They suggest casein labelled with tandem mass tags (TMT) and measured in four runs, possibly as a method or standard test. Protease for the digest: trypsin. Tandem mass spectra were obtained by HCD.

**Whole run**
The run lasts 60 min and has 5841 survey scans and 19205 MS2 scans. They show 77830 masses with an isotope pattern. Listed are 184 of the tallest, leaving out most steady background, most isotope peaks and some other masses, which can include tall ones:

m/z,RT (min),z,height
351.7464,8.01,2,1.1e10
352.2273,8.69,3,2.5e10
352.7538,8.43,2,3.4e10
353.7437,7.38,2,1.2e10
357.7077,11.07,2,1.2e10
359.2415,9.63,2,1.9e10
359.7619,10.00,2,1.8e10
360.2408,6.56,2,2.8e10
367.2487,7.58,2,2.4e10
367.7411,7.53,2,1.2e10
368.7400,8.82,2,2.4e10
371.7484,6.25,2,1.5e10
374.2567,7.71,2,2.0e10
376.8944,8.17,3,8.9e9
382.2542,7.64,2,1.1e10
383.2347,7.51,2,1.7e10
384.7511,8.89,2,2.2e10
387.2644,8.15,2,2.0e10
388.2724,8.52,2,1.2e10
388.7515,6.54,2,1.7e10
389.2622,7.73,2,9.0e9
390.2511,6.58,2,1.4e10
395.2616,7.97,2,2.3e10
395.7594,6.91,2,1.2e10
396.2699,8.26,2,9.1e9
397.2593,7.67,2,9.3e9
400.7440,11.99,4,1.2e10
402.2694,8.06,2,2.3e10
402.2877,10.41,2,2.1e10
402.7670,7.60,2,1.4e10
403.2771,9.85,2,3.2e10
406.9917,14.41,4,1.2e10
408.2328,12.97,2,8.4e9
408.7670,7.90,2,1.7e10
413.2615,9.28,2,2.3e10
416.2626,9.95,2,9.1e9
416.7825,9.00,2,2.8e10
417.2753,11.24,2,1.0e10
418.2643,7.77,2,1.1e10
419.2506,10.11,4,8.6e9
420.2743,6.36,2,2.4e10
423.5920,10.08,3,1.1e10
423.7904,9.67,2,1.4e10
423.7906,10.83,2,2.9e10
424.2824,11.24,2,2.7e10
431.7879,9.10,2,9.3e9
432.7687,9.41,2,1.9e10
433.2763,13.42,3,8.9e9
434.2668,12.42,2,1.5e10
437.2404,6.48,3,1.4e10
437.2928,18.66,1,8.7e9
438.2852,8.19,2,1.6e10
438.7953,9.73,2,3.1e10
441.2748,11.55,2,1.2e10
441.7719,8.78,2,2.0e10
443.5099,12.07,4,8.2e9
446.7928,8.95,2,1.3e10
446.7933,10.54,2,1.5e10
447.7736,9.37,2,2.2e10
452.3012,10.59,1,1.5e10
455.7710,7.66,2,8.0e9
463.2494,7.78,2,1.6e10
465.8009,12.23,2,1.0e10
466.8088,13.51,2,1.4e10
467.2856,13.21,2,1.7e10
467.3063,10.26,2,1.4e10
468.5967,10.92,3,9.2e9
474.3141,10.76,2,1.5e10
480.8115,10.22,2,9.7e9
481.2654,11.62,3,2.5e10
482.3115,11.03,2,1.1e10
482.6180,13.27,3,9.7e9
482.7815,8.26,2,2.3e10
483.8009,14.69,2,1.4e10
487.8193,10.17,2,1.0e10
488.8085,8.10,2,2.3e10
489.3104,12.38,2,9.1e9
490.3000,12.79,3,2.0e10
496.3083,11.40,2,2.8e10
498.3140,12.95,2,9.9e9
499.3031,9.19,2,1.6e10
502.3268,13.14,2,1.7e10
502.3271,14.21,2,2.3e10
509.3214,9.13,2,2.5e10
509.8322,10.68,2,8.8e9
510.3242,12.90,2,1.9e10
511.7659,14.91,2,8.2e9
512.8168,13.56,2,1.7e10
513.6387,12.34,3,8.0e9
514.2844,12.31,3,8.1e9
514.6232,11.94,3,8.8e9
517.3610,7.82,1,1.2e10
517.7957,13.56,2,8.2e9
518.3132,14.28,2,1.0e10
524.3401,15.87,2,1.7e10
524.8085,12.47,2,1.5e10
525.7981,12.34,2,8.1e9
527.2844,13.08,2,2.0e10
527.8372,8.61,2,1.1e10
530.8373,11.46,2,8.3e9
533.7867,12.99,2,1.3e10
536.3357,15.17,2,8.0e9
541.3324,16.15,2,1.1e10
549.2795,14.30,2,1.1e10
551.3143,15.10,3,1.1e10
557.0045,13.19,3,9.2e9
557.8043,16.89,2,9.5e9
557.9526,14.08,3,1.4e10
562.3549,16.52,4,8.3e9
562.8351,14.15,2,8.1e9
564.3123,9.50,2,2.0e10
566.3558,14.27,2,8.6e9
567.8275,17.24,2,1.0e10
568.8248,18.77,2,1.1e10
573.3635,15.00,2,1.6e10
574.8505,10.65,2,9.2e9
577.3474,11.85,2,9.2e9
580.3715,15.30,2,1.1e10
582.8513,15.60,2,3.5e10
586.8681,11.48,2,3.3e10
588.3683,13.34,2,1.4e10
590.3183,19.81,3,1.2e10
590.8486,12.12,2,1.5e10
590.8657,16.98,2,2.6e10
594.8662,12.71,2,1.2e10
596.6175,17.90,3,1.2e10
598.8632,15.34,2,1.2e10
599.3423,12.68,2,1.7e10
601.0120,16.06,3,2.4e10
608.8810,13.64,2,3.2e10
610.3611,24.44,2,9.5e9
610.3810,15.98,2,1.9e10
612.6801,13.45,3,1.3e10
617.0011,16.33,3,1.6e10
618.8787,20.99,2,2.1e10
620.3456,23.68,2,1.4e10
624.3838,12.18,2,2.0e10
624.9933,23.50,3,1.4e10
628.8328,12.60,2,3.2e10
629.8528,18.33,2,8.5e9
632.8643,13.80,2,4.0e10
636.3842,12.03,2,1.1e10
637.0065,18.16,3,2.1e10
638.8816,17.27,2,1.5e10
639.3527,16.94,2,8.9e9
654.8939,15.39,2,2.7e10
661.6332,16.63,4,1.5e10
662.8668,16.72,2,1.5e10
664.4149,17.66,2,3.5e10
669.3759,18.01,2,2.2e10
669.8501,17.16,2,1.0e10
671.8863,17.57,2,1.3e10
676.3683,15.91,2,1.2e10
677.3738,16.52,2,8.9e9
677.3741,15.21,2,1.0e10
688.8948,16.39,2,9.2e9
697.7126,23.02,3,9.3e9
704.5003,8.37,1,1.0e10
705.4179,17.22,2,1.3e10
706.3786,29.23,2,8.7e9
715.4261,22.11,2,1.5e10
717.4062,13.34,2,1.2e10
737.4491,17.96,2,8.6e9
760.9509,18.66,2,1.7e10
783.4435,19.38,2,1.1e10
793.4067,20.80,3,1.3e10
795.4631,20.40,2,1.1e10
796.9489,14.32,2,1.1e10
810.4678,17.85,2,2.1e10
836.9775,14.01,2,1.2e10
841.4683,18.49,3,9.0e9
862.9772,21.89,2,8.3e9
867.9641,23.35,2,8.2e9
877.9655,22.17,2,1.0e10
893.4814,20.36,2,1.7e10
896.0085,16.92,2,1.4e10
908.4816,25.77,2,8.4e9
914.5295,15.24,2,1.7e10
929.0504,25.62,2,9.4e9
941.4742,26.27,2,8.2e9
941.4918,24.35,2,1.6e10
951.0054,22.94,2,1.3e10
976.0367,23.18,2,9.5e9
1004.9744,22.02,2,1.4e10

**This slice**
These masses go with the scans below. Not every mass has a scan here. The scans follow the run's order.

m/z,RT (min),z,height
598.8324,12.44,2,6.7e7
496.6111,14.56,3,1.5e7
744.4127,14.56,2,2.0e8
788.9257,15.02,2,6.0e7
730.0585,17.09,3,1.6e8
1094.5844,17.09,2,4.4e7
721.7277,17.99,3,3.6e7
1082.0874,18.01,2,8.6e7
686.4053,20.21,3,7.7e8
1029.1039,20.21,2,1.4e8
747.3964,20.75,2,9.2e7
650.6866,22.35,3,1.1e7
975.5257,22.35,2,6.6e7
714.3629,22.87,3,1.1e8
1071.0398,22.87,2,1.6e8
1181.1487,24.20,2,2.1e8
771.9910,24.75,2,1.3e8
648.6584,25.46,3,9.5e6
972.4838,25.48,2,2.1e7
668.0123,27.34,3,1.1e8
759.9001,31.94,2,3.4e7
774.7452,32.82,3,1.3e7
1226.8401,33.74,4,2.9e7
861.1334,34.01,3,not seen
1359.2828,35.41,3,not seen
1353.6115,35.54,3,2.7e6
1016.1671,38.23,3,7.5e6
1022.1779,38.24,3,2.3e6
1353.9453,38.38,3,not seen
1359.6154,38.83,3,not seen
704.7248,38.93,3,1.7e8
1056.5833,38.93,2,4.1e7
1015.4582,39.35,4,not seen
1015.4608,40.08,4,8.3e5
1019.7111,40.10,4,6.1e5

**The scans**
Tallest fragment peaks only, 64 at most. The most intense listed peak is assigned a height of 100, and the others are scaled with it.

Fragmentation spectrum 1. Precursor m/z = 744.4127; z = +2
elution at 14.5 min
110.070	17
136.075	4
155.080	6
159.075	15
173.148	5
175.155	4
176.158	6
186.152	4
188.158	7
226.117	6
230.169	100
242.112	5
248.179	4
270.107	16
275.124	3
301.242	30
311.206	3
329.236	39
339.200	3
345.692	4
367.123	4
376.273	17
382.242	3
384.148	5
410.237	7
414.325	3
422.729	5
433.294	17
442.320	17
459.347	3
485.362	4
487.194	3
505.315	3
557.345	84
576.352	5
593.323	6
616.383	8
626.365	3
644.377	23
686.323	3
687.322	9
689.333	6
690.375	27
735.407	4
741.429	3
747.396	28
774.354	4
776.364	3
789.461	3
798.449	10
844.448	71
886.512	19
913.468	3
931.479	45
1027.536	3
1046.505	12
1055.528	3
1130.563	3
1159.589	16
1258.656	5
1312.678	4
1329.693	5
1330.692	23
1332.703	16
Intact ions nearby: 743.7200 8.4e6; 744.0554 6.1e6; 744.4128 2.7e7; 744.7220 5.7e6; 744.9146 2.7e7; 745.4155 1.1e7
Proposed sequence: (tmt)-VLDSPGPC(cam)GK(tmt) (confidence 0.99)
Annotation: y1 376.27, y2 433.29, y3 593.32, y4 690.38, y5 747.40, y6 844.45, y6++ 422.73, y7 931.48, y8 1046.51, y9 1159.59, b1 329.24, b2 442.32, b3 557.35, b4 644.38, b5 741.43, b6 798.45, b8 1055.53, y7-H2O 913.47, b4-H2O 626.37, a1 301.24, a2 414.33, a4 616.38, a8 1027.54, parent-H2O++ 735.41, int. PG 155.08, int. SPG 242.11, cleaved tag 230.17

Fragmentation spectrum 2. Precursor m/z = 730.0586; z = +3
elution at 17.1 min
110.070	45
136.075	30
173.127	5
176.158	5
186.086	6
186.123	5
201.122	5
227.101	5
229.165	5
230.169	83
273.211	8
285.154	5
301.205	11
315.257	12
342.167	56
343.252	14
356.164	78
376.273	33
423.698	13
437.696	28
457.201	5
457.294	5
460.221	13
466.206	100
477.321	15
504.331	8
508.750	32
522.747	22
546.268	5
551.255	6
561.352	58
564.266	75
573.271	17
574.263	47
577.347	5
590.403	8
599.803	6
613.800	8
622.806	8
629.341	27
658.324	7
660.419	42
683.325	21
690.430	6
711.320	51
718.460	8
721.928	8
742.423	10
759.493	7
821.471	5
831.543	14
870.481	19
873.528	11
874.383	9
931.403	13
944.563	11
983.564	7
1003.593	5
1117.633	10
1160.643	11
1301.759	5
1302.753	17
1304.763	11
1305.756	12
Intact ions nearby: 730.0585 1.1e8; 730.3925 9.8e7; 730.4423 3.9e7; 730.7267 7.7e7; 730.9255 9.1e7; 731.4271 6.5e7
Proposed sequence: (tmt)-DDGGHYGITVANVVGQK(tmt) (confidence 0.99)
Annotation: y1 376.27, y2 504.33, y3 561.35, y4 660.42, y5 759.49, y6 873.53, y7 944.56, b2 460.22, b4 574.26, b5 711.32, b5++ 356.16, b6 874.38, b6++ 437.70, b7 931.40, b7++ 466.21, b8++ 522.75, b9++ 573.27, b10++ 622.81, b11++ 658.32, b7-H2O++ 457.20, b9-H2O++ 564.27, b10-H2O++ 613.80, a4 546.27, a5 683.33, int. TV-CO 173.13, int. AN 186.09, int. TV 201.12, int. VAN 285.15, imm H 110.07, imm Y 136.08, cleaved tag 230.17

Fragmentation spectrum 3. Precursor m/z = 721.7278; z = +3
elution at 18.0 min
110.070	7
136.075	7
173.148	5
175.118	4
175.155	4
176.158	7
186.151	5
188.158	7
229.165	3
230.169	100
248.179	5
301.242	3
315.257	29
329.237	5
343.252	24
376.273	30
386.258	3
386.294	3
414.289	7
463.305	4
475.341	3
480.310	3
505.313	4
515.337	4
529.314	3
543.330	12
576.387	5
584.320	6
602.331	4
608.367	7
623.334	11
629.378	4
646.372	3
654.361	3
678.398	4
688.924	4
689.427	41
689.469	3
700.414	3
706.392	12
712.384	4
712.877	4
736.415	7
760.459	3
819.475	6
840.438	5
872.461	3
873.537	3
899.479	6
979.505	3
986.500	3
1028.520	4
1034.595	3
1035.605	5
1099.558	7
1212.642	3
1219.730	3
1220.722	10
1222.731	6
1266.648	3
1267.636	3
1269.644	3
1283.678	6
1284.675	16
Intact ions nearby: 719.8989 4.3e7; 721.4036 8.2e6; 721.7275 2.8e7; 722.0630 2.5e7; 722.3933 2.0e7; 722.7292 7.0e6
Proposed sequence: (tmt)-VSNVAGDNAC(cam)SGILTVK(tmt) (confidence 0.90)
Annotation: y1 376.27, y2 475.34, y3 576.39, y4 689.47, b1 329.24, b4 629.38, b5 700.41, b7 872.46, b8 986.50, a1 301.24, cleaved tag 230.17

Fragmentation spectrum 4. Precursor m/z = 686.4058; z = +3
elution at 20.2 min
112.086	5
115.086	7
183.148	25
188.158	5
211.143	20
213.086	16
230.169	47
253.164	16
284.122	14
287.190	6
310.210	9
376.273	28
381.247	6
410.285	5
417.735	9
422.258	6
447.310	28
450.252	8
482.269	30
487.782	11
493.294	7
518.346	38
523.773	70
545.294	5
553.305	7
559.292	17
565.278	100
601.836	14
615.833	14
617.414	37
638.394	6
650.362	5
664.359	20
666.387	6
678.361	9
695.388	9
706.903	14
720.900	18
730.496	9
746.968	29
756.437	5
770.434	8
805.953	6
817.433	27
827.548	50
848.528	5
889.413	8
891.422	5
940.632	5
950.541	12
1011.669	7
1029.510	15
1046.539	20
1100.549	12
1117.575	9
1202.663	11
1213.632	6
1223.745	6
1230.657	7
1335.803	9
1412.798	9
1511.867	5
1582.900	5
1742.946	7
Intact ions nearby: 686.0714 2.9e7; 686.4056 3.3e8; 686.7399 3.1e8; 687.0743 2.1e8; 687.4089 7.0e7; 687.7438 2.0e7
Proposed sequence: (tmt)-GYDLRPDAIPIVAAK(tmt) (confidence 0.99)
Annotation: y1 376.27, y2 447.31, y3 518.35, y4 617.41, y5 730.50, y6 827.55, y7 940.63, y8 1011.67, y10 1223.75, y12++ 746.97, b1 287.19, b2 450.25, b3 565.28, b4 678.36, b5++ 417.74, b7 1046.54, b7++ 523.77, b8 1117.58, b8++ 559.29, b9 1230.66, b9++ 615.83, b10++ 664.36, b11++ 720.90, b12++ 770.43, b13++ 805.95, b5-NH3 817.43, b7-NH3 1029.51, b8-NH3 1100.55, b9-NH3 1213.63, a2 422.26, a4 650.36, a9 1202.66, int. IP-CO 183.15, int. IP 211.14, int. PD 213.09, int. PDA 284.12, int. PIV 310.21, int. PIVA 381.25, int. DLRP 482.27, imm R-NH3 112.09, cleaved tag 230.17

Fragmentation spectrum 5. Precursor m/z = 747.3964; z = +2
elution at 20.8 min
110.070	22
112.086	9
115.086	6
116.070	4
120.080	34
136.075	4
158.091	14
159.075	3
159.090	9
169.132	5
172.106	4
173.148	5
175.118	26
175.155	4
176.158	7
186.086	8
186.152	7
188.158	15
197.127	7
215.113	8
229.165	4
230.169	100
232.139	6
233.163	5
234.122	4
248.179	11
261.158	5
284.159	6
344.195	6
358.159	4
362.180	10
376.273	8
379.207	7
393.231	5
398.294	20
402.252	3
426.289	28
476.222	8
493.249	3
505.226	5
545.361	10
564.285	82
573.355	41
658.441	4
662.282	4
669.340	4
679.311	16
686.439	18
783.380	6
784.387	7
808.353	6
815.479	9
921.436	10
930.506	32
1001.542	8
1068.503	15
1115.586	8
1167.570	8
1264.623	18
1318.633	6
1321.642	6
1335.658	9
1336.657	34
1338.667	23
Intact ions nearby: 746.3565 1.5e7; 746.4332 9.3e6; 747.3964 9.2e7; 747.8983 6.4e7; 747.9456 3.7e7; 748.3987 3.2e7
Proposed sequence: (tmt)-PVFIEDANFGR (confidence 0.99)
Annotation: y1 175.12, y2 232.14, y3 379.21, y4 493.25, y5 564.29, y6 679.31, y7 808.35, y8 921.44, y9 1068.50, y10 1167.57, b2 426.29, b3 573.36, b4 686.44, b5 815.48, b6 930.51, b7 1001.54, b8 1115.59, y1-NH3 158.09, y2-NH3 215.11, y3-NH3 362.18, y4-NH3 476.22, y6-NH3 662.28, a2 398.29, a3 545.36, a4 658.44, int. AN 186.09, int. FI-CO 233.16, int. FI 261.16, int. IED 358.16, int. FIED 505.23, imm R-NH3 112.09, imm F 120.08, cleaved tag 230.17

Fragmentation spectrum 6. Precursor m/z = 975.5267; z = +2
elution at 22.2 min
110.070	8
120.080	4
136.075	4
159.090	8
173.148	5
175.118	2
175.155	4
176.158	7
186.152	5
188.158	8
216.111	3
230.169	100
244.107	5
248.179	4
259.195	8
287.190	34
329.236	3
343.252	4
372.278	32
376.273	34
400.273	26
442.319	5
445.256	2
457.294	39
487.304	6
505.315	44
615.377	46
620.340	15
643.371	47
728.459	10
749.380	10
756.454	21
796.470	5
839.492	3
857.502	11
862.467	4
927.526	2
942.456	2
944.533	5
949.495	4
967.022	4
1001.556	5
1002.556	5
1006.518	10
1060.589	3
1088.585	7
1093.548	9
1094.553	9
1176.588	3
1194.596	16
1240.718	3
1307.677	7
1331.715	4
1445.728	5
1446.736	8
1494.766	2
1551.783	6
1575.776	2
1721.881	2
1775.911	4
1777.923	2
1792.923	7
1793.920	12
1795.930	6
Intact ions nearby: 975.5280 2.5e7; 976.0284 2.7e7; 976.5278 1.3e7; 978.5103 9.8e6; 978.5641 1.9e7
Proposed sequence: (tmt)-GIGWITSGSLEDEK(tmt) (confidence 0.99)
Annotation: y1 376.27, y2 505.32, y3 620.34, y4 749.38, y5 862.47, y6 949.50, y7 1006.52, y8 1093.55, y9 1194.60, y10 1307.68, b1 287.19, b2 400.27, b3 457.29, b4 643.37, b5 756.45, b6 857.50, b7 944.53, b8 1001.56, b9 1088.59, b12 1445.73, y2-H2O 487.30, y9-H2O 1176.59, b6-H2O 839.49, a1 259.20, a2 372.28, a4 615.38, a5 728.46, a9 1060.59, int. GW-CO 216.11, int. GW 244.11, imm W 159.09, cleaved tag 230.17, b8 isotope 1002.56, y8 isotope 1094.55, b12 isotope 1446.74

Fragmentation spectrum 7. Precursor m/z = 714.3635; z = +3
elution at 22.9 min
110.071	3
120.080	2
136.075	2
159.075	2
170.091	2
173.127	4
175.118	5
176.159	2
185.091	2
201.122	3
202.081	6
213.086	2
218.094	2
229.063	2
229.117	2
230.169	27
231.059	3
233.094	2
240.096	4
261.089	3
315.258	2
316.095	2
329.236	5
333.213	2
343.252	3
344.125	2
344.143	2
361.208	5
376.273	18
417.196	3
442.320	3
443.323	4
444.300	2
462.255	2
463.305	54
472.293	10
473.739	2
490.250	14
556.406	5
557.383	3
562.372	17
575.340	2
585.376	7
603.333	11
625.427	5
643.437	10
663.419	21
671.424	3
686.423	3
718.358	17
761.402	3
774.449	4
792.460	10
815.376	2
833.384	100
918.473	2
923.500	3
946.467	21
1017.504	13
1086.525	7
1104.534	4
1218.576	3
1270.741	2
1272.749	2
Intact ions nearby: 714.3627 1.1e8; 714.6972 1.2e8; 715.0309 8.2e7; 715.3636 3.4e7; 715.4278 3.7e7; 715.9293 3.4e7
Proposed sequence: (tmt)-MEIDDLASNMETVSK(tmt) (confidence 0.99)
Annotation: y1 376.27, y2 463.31, y3 562.37, y4 663.42, y5 792.46, y6 923.50, y6++ 462.26, b1 361.21, b2 490.25, b3 603.33, b4 718.36, b5 833.38, b6 946.47, b7 1017.50, b8 1104.53, b9 1218.58, y5-H2O 774.45, b5-H2O 815.38, b8-H2O 1086.53, a1 333.21, a3 575.34, a6 918.47, int. AS 159.08, int. TV-CO 173.13, int. TV 201.12, int. SN 202.08, int. ID 229.12, int. DD 231.06, int. ME-CO 233.09, int. ME 261.09, int. IDD 344.14, int. ETVS 417.20, cleaved tag 230.17

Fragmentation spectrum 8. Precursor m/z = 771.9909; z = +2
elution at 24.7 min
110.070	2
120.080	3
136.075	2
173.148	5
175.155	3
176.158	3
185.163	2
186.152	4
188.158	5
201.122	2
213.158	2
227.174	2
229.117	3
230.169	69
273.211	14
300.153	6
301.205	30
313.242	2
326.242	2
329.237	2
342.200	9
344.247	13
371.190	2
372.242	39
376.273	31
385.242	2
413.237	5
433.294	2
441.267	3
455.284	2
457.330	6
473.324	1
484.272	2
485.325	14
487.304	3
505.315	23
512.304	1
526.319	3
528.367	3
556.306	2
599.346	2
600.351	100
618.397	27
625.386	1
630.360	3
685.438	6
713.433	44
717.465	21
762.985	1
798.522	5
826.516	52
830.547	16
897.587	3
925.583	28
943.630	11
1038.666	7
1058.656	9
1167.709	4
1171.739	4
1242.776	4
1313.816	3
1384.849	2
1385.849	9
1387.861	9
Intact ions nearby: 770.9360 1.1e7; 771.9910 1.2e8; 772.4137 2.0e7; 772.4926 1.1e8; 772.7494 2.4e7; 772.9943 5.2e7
Proposed sequence: (tmt)-AAIDILVIEK(tmt) (confidence 0.99)
Annotation: y1 376.27, y2 505.32, y3 618.40, y4 717.47, y5 830.55, y6 943.63, y7 1058.66, y8 1171.74, y9 1242.78, b1 301.21, b2 372.24, b3 485.33, b4 600.35, b5 713.43, b6 826.52, b7 925.58, b8 1038.67, b9 1167.71, y2-H2O 487.30, a1 273.21, a2 344.25, a3 457.33, a5 685.44, a6 798.52, a7 897.59, parent-H2O++ 762.99, int. LV-CO 185.16, int. ID-CO 201.12, int. LV 213.16, int. IL 227.17, int. ID 229.12, int. AID 300.15, int. ILV 326.24, int. IDI 342.20, int. AIDI 413.24, int. DILV 441.27, int. IDIL 455.28, cleaved tag 230.17

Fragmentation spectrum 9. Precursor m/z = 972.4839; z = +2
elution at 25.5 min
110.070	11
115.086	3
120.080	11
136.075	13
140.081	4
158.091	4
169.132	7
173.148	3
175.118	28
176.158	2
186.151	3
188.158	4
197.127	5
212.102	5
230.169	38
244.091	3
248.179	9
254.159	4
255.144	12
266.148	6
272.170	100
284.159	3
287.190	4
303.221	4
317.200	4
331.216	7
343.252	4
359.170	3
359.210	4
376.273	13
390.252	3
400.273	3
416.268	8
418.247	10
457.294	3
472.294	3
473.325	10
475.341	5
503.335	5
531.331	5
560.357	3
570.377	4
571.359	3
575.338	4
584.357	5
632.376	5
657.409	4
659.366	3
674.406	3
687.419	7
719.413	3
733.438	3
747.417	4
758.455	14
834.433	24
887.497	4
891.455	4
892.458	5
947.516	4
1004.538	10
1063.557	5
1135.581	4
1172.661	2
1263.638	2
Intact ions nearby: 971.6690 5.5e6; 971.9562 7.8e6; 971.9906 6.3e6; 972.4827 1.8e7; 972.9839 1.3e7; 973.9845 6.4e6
Proposed sequence: (tmt)-TSITSDIGMQFFDPR (confidence 0.99)
Annotation: y1 175.12, y2 272.17, b1 331.22, b2 418.25, b3 531.33, b4 632.38, b5 719.41, b6 834.43, b7 947.52, b8 1004.54, b9 1135.58, b10 1263.64, y1-NH3 158.09, y2-H2O 254.16, y2-NH3 255.14, a1 303.22, a2 390.25, a3 503.34, imm F 120.08, cleaved tag 230.17

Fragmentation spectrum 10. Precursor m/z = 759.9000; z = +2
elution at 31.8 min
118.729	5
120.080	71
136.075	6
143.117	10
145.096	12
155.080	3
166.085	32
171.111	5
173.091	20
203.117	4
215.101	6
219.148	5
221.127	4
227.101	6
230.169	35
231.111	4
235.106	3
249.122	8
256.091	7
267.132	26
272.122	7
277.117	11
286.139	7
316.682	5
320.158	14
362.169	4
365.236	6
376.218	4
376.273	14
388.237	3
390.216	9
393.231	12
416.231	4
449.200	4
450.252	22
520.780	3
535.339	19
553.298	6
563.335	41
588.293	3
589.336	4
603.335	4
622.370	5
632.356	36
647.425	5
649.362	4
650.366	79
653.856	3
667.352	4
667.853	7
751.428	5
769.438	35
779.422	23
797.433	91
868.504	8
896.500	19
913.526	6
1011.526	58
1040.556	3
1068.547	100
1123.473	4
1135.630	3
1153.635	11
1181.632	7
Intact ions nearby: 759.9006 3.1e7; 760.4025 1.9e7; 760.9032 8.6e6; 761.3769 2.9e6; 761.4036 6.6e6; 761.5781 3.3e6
Proposed sequence: (tmt)-YGISFVDGLATF (confidence 0.99)
Annotation: y1 166.09, y2 267.13, b1 393.23, b2 450.25, b3 563.34, b4 650.37, b5 797.43, b6 896.50, b7 1011.53, b8 1068.55, b9 1181.63, y2-H2O 249.12, y3-H2O 320.16, b4-H2O 632.36, b5-H2O 779.42, a1 365.24, a3 535.34, a4 622.37, a5 769.44, a6 868.50, a8 1040.56, a9 1153.64, int. GI-CO 143.12, int. AT-CO 145.10, int. AT-H2O 155.08, int. GI 171.11, int. AT 173.09, int. VD 215.10, int. SF 235.11, int. VDG 272.12, int. DGL 286.14, int. FVD 362.17, int. SFVD 449.20, imm F 120.08, imm Y 136.08, cleaved tag 230.17

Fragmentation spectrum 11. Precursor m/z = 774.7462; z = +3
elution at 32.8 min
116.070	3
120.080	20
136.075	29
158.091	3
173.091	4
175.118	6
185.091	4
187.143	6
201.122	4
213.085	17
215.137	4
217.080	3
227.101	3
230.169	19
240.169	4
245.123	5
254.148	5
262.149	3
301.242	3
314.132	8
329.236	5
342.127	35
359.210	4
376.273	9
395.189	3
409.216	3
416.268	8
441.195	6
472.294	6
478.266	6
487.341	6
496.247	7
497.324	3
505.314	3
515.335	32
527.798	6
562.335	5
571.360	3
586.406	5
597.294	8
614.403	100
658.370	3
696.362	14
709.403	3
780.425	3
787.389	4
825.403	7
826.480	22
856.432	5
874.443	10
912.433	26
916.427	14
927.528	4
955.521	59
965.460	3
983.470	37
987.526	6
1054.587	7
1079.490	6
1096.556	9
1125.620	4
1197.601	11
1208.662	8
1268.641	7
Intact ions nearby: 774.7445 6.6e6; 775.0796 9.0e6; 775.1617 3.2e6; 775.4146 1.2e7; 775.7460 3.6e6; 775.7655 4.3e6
Proposed sequence: (tmt)-VSVVPDEVATIASEVTSFSR (confidence 0.99)
Annotation: y1 175.12, y2 262.15, y3 409.22, y4 496.25, y5 597.29, y6 696.36, y7 825.40, y8 912.43, y9 983.47, y10 1096.56, y11 1197.60, y12 1268.64, b1 329.24, b2 416.27, b3 515.34, b4 614.40, b6 826.48, b7 955.52, b8 1054.59, b9 1125.62, y1-NH3 158.09, y2-NH3 245.12, y9-H2O 965.46, b3-H2O 497.32, b10-H2O 1208.66, a1 301.24, a3 487.34, a4 586.41, a7 927.53, int. AT 173.09, int. PD-CO 185.09, int. TI-CO 187.14, int. VT 201.12, int. PD 213.09, int. TI 215.14, int. SE 217.08, int. PDE 342.13, int. VPDE 441.20, imm F 120.08, cleaved tag 230.17

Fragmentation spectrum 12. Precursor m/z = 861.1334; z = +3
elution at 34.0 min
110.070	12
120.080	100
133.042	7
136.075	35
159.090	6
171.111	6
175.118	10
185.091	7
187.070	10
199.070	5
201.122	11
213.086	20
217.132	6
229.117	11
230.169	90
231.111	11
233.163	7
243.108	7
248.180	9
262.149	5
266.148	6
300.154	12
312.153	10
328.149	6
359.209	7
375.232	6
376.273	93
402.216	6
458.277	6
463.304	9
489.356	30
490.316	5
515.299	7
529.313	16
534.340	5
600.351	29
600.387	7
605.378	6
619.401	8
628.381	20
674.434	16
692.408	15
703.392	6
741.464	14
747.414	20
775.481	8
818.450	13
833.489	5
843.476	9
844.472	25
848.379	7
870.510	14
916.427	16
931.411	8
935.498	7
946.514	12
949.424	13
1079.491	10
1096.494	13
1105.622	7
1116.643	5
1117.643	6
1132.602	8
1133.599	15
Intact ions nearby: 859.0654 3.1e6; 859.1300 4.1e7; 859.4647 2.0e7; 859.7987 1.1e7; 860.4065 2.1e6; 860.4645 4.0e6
Proposed sequence: (tmt)-GDLLIEFDVSFPDVISAASK(tmt) (confidence 0.99)
Annotation: y1 376.27, y2 463.30, y3 534.34, y4 605.38, y5 692.41, y9 1116.64, b2 402.22, b3 515.30, b4 628.38, b5 741.46, b6 870.51, b8 1132.60, a4 600.39, int. PDV 312.15, imm F 120.08, cleaved tag 230.17, y9 isotope 1117.64

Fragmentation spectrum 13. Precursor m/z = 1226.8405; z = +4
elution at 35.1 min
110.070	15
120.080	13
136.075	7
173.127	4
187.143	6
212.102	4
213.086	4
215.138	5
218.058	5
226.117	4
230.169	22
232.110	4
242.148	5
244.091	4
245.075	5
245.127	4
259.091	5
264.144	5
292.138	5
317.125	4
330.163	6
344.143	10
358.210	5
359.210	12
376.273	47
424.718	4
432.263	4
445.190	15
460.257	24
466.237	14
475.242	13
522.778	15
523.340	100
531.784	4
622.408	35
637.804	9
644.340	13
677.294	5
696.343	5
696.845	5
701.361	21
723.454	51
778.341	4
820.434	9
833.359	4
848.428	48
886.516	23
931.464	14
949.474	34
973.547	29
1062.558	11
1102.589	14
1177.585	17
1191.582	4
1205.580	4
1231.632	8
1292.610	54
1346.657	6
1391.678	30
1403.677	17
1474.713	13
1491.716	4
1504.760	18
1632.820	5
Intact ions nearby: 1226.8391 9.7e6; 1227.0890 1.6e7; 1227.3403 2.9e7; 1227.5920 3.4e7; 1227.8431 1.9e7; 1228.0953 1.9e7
Proposed sequence: unassigned

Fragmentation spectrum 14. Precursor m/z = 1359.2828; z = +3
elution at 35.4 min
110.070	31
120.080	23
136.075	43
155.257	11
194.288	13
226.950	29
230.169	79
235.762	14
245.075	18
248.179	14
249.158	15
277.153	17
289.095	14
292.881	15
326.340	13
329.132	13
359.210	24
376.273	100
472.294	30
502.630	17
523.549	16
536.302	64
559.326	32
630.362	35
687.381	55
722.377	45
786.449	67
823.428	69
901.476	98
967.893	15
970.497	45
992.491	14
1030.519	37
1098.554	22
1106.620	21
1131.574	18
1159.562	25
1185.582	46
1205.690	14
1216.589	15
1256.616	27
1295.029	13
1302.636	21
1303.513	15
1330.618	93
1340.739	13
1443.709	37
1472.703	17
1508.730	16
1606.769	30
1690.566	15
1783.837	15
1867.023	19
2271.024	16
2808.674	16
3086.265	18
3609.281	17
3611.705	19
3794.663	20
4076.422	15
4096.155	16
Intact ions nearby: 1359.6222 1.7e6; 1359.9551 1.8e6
Proposed sequence: (tmt)-EISAGVDEEGNIYLGFDC(cam)QEM(ox)TDASQFTWC(cam)K(tmt) isolated at M+1 (confidence 0.98)
Annotation: y1 376.27, y2 536.30, y3 722.38, y4 823.43, y5 970.50, y6 1098.55, y7 1185.58, y8 1256.62, y10 1472.70, b1 359.21, b2 472.29, b3 559.33, b4 630.36, b5 687.38, b6 786.45, b7 901.48, b8 1030.52, b9 1159.56, b10 1216.59, b11 1330.62, b12 1443.71, b13 1606.77, a11 1302.64, int. DE 245.08, int. IY-CO 249.16, int. IY 277.15, int. C(cam)Q 289.10, imm F 120.08, imm Y 136.08, cleaved tag 230.17

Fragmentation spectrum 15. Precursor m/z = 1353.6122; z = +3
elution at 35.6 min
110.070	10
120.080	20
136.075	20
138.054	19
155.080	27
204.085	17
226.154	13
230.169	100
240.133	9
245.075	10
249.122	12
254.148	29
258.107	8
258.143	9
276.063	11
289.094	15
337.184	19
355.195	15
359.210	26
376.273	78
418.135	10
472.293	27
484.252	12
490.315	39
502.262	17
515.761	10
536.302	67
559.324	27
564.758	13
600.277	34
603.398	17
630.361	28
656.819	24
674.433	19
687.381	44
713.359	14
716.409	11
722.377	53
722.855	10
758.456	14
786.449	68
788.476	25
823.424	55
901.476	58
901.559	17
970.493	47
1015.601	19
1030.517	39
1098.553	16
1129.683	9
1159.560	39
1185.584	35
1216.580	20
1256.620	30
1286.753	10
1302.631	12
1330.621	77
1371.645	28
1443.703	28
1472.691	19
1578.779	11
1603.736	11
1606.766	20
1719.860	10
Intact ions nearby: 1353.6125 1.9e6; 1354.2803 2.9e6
Proposed sequence: (tmt)-EISAGVDEEGNIYLGFDC(cam)QEMTDASQFTWC(cam)K(tmt) (confidence 0.99)
Annotation: y1 376.27, y2 536.30, y3 722.38, y4 823.42, y5 970.49, y6 1098.55, y7 1185.58, y8 1256.62, y9 1371.65, y10 1472.69, y11 1603.74, b1 359.21, b2 472.29, b3 559.32, b4 630.36, b5 687.38, b6 786.45, b7 901.48, b8 1030.52, b9 1159.56, b10 1216.58, b11 1330.62, b12 1443.70, b13 1606.77, b14 1719.86, a6 758.46, a11 1302.63, a13 1578.78, int. DE 245.08, int. FT 249.12, int. QE 258.11, int. DC(cam) 276.06, int. C(cam)Q 289.09, int. C(cam)QE 418.14, imm F 120.08, imm Y 136.08, cleaved tag 230.17

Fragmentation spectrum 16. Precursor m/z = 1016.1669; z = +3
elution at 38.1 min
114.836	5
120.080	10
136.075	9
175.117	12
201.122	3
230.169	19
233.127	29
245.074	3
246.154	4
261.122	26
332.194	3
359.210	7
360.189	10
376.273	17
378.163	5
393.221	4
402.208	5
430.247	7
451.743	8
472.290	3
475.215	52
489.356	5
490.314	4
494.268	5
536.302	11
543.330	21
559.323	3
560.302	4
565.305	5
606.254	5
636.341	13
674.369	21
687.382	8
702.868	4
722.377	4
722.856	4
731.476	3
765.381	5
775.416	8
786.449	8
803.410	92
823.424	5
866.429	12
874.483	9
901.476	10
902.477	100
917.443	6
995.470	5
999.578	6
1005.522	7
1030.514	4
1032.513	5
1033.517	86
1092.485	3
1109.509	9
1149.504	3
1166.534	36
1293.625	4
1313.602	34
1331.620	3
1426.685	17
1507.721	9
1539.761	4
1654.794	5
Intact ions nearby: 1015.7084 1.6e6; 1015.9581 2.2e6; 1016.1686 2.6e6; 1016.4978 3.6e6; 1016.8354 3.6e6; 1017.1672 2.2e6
Proposed sequence: (tmt)-EALMEVMPYVDILFGNETEAATFAR (confidence 0.99)
Annotation: y1 175.12, y2 246.15, y3 393.22, y4 494.27, y5 565.31, y6 636.34, y7 765.38, y8 866.43, y9 995.47, y10 1109.51, y11 1166.53, y12 1313.60, y13 1426.69, y14 1539.76, y15 1654.79, b1 359.21, b2 430.25, b3 543.33, b4 674.37, b5 803.41, b6 902.48, b7 1033.52, b9 1293.63, b11 1507.72, y10-NH3 1092.49, y11-NH3 1149.50, a5 775.42, a6 874.48, a7 1005.52, int. PY-CO 233.13, int. PY 261.12, int. PYV 360.19, int. YVD 378.16, int. PYVD 475.22, imm F 120.08, imm Y 136.08, cleaved tag 230.17

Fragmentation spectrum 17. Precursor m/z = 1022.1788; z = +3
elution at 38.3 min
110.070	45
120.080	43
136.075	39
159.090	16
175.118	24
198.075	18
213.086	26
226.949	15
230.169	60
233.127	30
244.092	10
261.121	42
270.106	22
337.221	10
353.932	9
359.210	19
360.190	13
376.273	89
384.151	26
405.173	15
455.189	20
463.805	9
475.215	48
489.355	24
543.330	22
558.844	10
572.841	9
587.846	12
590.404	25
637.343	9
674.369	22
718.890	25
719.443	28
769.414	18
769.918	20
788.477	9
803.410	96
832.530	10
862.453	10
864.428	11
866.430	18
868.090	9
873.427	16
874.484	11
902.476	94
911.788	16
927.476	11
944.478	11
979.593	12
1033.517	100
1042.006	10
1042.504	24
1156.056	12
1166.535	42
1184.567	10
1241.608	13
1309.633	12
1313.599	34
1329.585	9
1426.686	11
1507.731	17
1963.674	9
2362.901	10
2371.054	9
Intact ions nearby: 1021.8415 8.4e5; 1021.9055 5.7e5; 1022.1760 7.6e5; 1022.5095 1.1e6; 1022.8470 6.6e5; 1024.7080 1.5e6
Proposed sequence: (tmt)-EALMEVMP(ox)YVDILFGNETEAATFAR isolated at M+2 (confidence 0.90)
Annotation: y1 175.12, y8 866.43, y11 1166.54, y12 1313.60, y13 1426.69, b1 359.21, b3 543.33, b4 674.37, b5 803.41, b6 902.48, b7 1033.52, b9 1309.63, a6 874.48, imm F 120.08, imm Y 136.08, cleaved tag 230.17

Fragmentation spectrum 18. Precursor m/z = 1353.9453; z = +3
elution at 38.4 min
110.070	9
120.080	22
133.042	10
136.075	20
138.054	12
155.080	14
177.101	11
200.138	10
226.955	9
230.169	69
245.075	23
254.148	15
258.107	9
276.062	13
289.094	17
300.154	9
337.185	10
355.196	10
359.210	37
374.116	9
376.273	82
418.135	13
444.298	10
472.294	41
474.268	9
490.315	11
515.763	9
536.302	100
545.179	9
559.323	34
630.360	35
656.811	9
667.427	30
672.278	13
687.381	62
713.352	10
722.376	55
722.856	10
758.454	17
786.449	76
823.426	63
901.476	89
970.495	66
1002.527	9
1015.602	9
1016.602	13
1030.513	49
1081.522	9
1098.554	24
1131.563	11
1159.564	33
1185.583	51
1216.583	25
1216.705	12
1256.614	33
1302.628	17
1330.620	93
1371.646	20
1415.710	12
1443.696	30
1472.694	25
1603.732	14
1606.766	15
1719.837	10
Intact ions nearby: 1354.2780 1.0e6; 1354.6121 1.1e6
Proposed sequence: (tmt)-EISAGVDEEGNIYLGFDC(cam)QEMTDASQFTWC(cam)K(tmt) isolated at M+1 (confidence 0.98)
Annotation: y1 376.27, y2 536.30, y3 722.38, y4 823.43, y5 970.50, y6 1098.55, y7 1185.58, y8 1256.61, y9 1371.65, y10 1472.69, y11 1603.73, b1 359.21, b2 472.29, b3 559.32, b4 630.36, b5 687.38, b6 786.45, b7 901.48, b8 1030.51, b9 1159.56, b10 1216.58, b11 1330.62, b12 1443.70, b13 1606.77, b14 1719.84, y6-NH3 1081.52, a2 444.30, a6 758.45, a8 1002.53, a9 1131.56, a11 1302.63, a12 1415.71, int. DE 245.08, int. QE 258.11, int. DC(cam) 276.06, int. C(cam)Q 289.09, int. DEE 374.12, int. C(cam)QE 418.14, imm F 120.08, imm C(cam) 133.04, imm Y 136.08, cleaved tag 230.17

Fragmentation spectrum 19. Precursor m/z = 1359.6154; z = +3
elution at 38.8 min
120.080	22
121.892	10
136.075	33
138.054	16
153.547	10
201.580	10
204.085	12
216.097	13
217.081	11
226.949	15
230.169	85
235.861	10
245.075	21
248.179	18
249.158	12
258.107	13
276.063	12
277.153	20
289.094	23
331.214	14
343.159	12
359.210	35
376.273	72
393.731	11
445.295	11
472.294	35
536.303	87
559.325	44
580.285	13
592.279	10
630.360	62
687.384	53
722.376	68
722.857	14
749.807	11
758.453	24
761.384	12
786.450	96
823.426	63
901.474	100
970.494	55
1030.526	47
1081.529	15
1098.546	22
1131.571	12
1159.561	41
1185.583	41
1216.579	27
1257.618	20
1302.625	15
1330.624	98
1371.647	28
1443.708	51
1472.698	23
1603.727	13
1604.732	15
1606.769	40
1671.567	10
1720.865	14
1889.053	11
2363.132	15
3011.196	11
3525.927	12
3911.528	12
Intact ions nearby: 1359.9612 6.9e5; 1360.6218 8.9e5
Proposed sequence: (tmt)-EISAGVDEEGNIYLGFDC(cam)QEM(ox)TDASQFTWC(cam)K(tmt) isolated at M+2 (confidence 0.98)
Annotation: y1 376.27, y2 536.30, y3 722.38, y4 823.43, y5 970.49, y6 1098.55, y7 1185.58, y9 1371.65, y10 1472.70, b1 359.21, b2 472.29, b3 559.33, b4 630.36, b5 687.38, b6 786.45, b7 901.47, b8 1030.53, b9 1159.56, b10 1216.58, b11 1330.62, b12 1443.71, b13 1606.77, y6-NH3 1081.53, a1 331.21, a6 758.45, a9 1131.57, a11 1302.63, int. SQ 216.10, int. TD 217.08, int. DE 245.08, int. IY-CO 249.16, int. QE 258.11, int. DC(cam) 276.06, int. IY 277.15, int. C(cam)Q 289.09, int. AGVD 343.16, imm F 120.08, imm Y 136.08, cleaved tag 230.17

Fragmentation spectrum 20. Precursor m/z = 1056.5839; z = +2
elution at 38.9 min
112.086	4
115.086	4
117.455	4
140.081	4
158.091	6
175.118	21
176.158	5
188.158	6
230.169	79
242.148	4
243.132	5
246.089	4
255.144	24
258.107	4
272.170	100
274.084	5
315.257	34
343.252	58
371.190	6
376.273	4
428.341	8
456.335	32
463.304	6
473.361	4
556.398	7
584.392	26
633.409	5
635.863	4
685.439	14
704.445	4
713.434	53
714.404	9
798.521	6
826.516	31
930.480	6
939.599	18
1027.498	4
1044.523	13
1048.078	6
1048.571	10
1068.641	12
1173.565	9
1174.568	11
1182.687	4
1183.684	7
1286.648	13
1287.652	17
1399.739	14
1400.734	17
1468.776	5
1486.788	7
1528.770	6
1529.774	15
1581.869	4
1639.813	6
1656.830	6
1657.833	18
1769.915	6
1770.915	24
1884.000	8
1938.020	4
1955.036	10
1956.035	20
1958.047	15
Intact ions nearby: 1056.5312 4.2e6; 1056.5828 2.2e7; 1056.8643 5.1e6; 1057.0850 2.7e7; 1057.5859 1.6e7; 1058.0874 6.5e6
Proposed sequence: (tmt)-LLQEILENSESLLEPR (confidence 0.99)
Annotation: y1 175.12, y2 272.17, y6 714.40, y8 930.48, y9 1044.52, y10 1173.57, y11 1286.65, y12 1399.74, y13 1528.77, y14 1656.83, y15 1769.92, b1 343.25, b2 456.34, b3 584.39, b4 713.43, b5 826.52, b6 939.60, b7 1068.64, b8 1182.69, y1-NH3 158.09, y2-NH3 255.14, y9-NH3 1027.50, y14-NH3 1639.81, a1 315.26, a2 428.34, a3 556.40, a4 685.44, a5 798.52, parent-NH3++ 1048.08, int. LQ 242.15, int. EI 243.13, int. QE 258.11, int. LQE 371.19, imm R-NH3 112.09, cleaved tag 230.17, parent-NH3++ isotope 1048.57, y10 isotope 1174.57, y11 isotope 1287.65, y12 isotope 1400.73

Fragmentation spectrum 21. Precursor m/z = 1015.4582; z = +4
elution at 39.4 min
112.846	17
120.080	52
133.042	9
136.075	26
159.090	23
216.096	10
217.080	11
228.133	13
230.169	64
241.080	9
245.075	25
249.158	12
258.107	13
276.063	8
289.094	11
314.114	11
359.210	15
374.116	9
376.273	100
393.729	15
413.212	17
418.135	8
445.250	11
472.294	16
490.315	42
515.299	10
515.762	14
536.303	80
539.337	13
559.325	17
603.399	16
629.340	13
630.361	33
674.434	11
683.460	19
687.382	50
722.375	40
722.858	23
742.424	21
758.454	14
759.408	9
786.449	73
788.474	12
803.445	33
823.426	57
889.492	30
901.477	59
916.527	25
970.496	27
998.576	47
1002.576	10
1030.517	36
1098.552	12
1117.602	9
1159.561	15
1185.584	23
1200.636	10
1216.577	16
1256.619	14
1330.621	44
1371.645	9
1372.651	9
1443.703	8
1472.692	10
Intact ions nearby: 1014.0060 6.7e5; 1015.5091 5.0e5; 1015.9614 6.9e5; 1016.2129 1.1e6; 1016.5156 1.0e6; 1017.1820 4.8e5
The same neutral mass as scan 15, at another charge, but 4 min later. Shared peaks include that scan's y3, y4, y5, y6, y7, y8, y9 and y10.
Proposed sequence: (tmt)-EISAGVDEEGNIYLGFDC(cam)QEMTDASQFTWC(cam)K(tmt) (confidence 0.99)
Annotation: y1 376.27, y2 536.30, y3 722.38, y4 823.43, y5 970.50, y6 1098.55, y7 1185.58, y8 1256.62, y9 1371.65, y10 1472.69, b1 359.21, b2 472.29, b3 559.33, b4 630.36, b5 687.38, b6 786.45, b7 901.48, b8 1030.52, b9 1159.56, b10 1216.58, b11 1330.62, b12 1443.70, a6 758.45, int. SQ 216.10, int. TD 217.08, int. NI 228.13, int. DE 245.08, int. QE 258.11, int. DC(cam) 276.06, int. C(cam)Q 289.09, int. DEE 374.12, int. C(cam)QE 418.14, imm F 120.08, imm C(cam) 133.04, imm Y 136.08, imm W 159.09, cleaved tag 230.17, y9 isotope 1372.65

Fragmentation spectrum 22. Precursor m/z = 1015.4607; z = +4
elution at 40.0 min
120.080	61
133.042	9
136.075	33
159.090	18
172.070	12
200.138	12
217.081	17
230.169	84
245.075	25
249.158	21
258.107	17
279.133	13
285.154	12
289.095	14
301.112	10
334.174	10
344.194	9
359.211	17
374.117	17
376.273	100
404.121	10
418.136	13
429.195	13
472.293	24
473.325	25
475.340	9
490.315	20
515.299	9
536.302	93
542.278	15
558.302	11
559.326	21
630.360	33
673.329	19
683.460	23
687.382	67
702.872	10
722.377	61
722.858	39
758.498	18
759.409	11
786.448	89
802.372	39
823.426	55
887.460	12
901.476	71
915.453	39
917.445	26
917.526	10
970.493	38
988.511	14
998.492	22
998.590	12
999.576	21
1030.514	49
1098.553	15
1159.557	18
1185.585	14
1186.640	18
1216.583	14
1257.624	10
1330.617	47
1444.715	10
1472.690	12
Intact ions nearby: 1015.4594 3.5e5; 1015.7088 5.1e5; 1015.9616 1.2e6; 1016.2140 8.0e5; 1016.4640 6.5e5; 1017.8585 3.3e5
The same neutral mass as scan 15, in a different charge state, but 4 min later. Recurring here: that scan's y1, y2, y3, y4, y5, y6, y7 and y10.
Proposed sequence: (tmt)-EISAGVDEEGNIYLGFDC(cam)QEMTDASQFTWC(cam)K(tmt) (confidence 0.99)
Annotation: y1 376.27, y2 536.30, y3 722.38, y4 823.43, y5 970.49, y6 1098.55, y7 1185.59, y10 1472.69, y11++ 802.37, b1 359.21, b2 472.29, b3 559.33, b4 630.36, b5 687.38, b6 786.45, b7 901.48, b8 1030.51, b9 1159.56, b10 1216.58, b11 1330.62, int. GN 172.07, int. TD 217.08, int. DE 245.08, int. QE 258.11, int. GNI 285.15, int. C(cam)Q 289.10, int. EGN 301.11, int. YLG 334.17, int. DEE 374.12, int. DC(cam)Q 404.12, int. C(cam)QE 418.14, imm F 120.08, imm C(cam) 133.04, imm Y 136.08, imm W 159.09, cleaved tag 230.17

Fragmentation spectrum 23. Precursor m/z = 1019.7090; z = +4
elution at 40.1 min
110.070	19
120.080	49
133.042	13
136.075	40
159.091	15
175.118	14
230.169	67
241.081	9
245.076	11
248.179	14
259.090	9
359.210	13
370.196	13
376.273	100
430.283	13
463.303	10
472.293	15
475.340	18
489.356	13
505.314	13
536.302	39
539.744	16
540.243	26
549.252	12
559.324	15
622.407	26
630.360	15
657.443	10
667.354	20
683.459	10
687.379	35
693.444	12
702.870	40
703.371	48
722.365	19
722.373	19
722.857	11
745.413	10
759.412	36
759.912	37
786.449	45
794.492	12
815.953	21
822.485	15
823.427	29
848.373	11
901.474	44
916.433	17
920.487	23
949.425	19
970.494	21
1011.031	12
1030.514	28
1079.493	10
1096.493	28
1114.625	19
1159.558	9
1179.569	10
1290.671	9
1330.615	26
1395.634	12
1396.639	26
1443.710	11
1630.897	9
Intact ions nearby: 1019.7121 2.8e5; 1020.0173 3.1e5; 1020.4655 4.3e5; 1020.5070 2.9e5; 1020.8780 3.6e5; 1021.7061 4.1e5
Proposed sequence: (tmt)-EISAGVDEEGNIYLGFDC(cam)QEM(ox)TDASQFTWC(cam)K(tmt) isolated at M+1 (confidence 0.95)
Annotation: y1 376.27, y2 536.30, y3 722.37, y4 823.43, y5 970.49, b1 359.21, b2 472.29, b3 559.32, b4 630.36, b5 687.38, b6 786.45, b7 901.47, b8 1030.51, b9 1159.56, b11 1330.62, b12 1443.71, int. EE-H2O 241.08, int. DE 245.08, int. EE 259.09, imm F 120.08, imm C(cam) 133.04, imm Y 136.08, imm W 159.09, cleaved tag 230.17

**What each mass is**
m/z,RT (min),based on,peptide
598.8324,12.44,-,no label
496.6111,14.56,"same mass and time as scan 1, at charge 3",(tmt)-VLDSPGPC(cam)GK(tmt)
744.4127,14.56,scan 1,(tmt)-VLDSPGPC(cam)GK(tmt)
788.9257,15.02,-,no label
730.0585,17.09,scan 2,(tmt)-DDGGHYGITVANVVGQK(tmt)
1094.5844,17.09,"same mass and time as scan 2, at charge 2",(tmt)-DDGGHYGITVANVVGQK(tmt)
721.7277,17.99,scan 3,(tmt)-VSNVAGDNAC(cam)SGILTVK(tmt)
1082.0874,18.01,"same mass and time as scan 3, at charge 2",(tmt)-VSNVAGDNAC(cam)SGILTVK(tmt)
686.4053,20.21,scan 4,(tmt)-GYDLRPDAIPIVAAK(tmt)
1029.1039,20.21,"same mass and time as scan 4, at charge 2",(tmt)-GYDLRPDAIPIVAAK(tmt)
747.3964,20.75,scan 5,(tmt)-PVFIEDANFGR
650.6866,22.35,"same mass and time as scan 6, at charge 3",(tmt)-GIGWITSGSLEDEK(tmt)
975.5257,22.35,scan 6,(tmt)-GIGWITSGSLEDEK(tmt)
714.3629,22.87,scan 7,(tmt)-MEIDDLASNMETVSK(tmt)
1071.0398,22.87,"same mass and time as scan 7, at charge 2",(tmt)-MEIDDLASNMETVSK(tmt)
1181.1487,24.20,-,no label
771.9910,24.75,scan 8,(tmt)-AAIDILVIEK(tmt)
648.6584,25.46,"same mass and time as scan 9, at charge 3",(tmt)-TSITSDIGMQFFDPR
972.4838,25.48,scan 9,(tmt)-TSITSDIGMQFFDPR
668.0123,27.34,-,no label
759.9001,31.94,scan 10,(tmt)-YGISFVDGLATF
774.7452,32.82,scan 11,(tmt)-VSVVPDEVATIASEVTSFSR
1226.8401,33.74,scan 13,no label
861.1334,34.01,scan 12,(tmt)-GDLLIEFDVSFPDVISAASK(tmt)
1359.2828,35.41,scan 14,(tmt)-EISAGVDEEGNIYLGFDC(cam)QEM(ox)TDASQFTWC(cam)K(tmt) isolated at M+1
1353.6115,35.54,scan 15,(tmt)-EISAGVDEEGNIYLGFDC(cam)QEMTDASQFTWC(cam)K(tmt)
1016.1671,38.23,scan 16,(tmt)-EALMEVMPYVDILFGNETEAATFAR
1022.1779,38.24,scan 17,(tmt)-EALMEVMP(ox)YVDILFGNETEAATFAR isolated at M+2
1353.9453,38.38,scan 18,(tmt)-EISAGVDEEGNIYLGFDC(cam)QEMTDASQFTWC(cam)K(tmt) isolated at M+1
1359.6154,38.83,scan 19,(tmt)-EISAGVDEEGNIYLGFDC(cam)QEM(ox)TDASQFTWC(cam)K(tmt) isolated at M+2
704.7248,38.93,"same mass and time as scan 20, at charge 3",(tmt)-LLQEILENSESLLEPR
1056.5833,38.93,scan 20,(tmt)-LLQEILENSESLLEPR
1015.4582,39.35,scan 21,(tmt)-EISAGVDEEGNIYLGFDC(cam)QEMTDASQFTWC(cam)K(tmt)
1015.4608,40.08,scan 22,(tmt)-EISAGVDEEGNIYLGFDC(cam)QEMTDASQFTWC(cam)K(tmt)
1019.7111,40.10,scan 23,(tmt)-EISAGVDEEGNIYLGFDC(cam)QEM(ox)TDASQFTWC(cam)K(tmt) isolated at M+1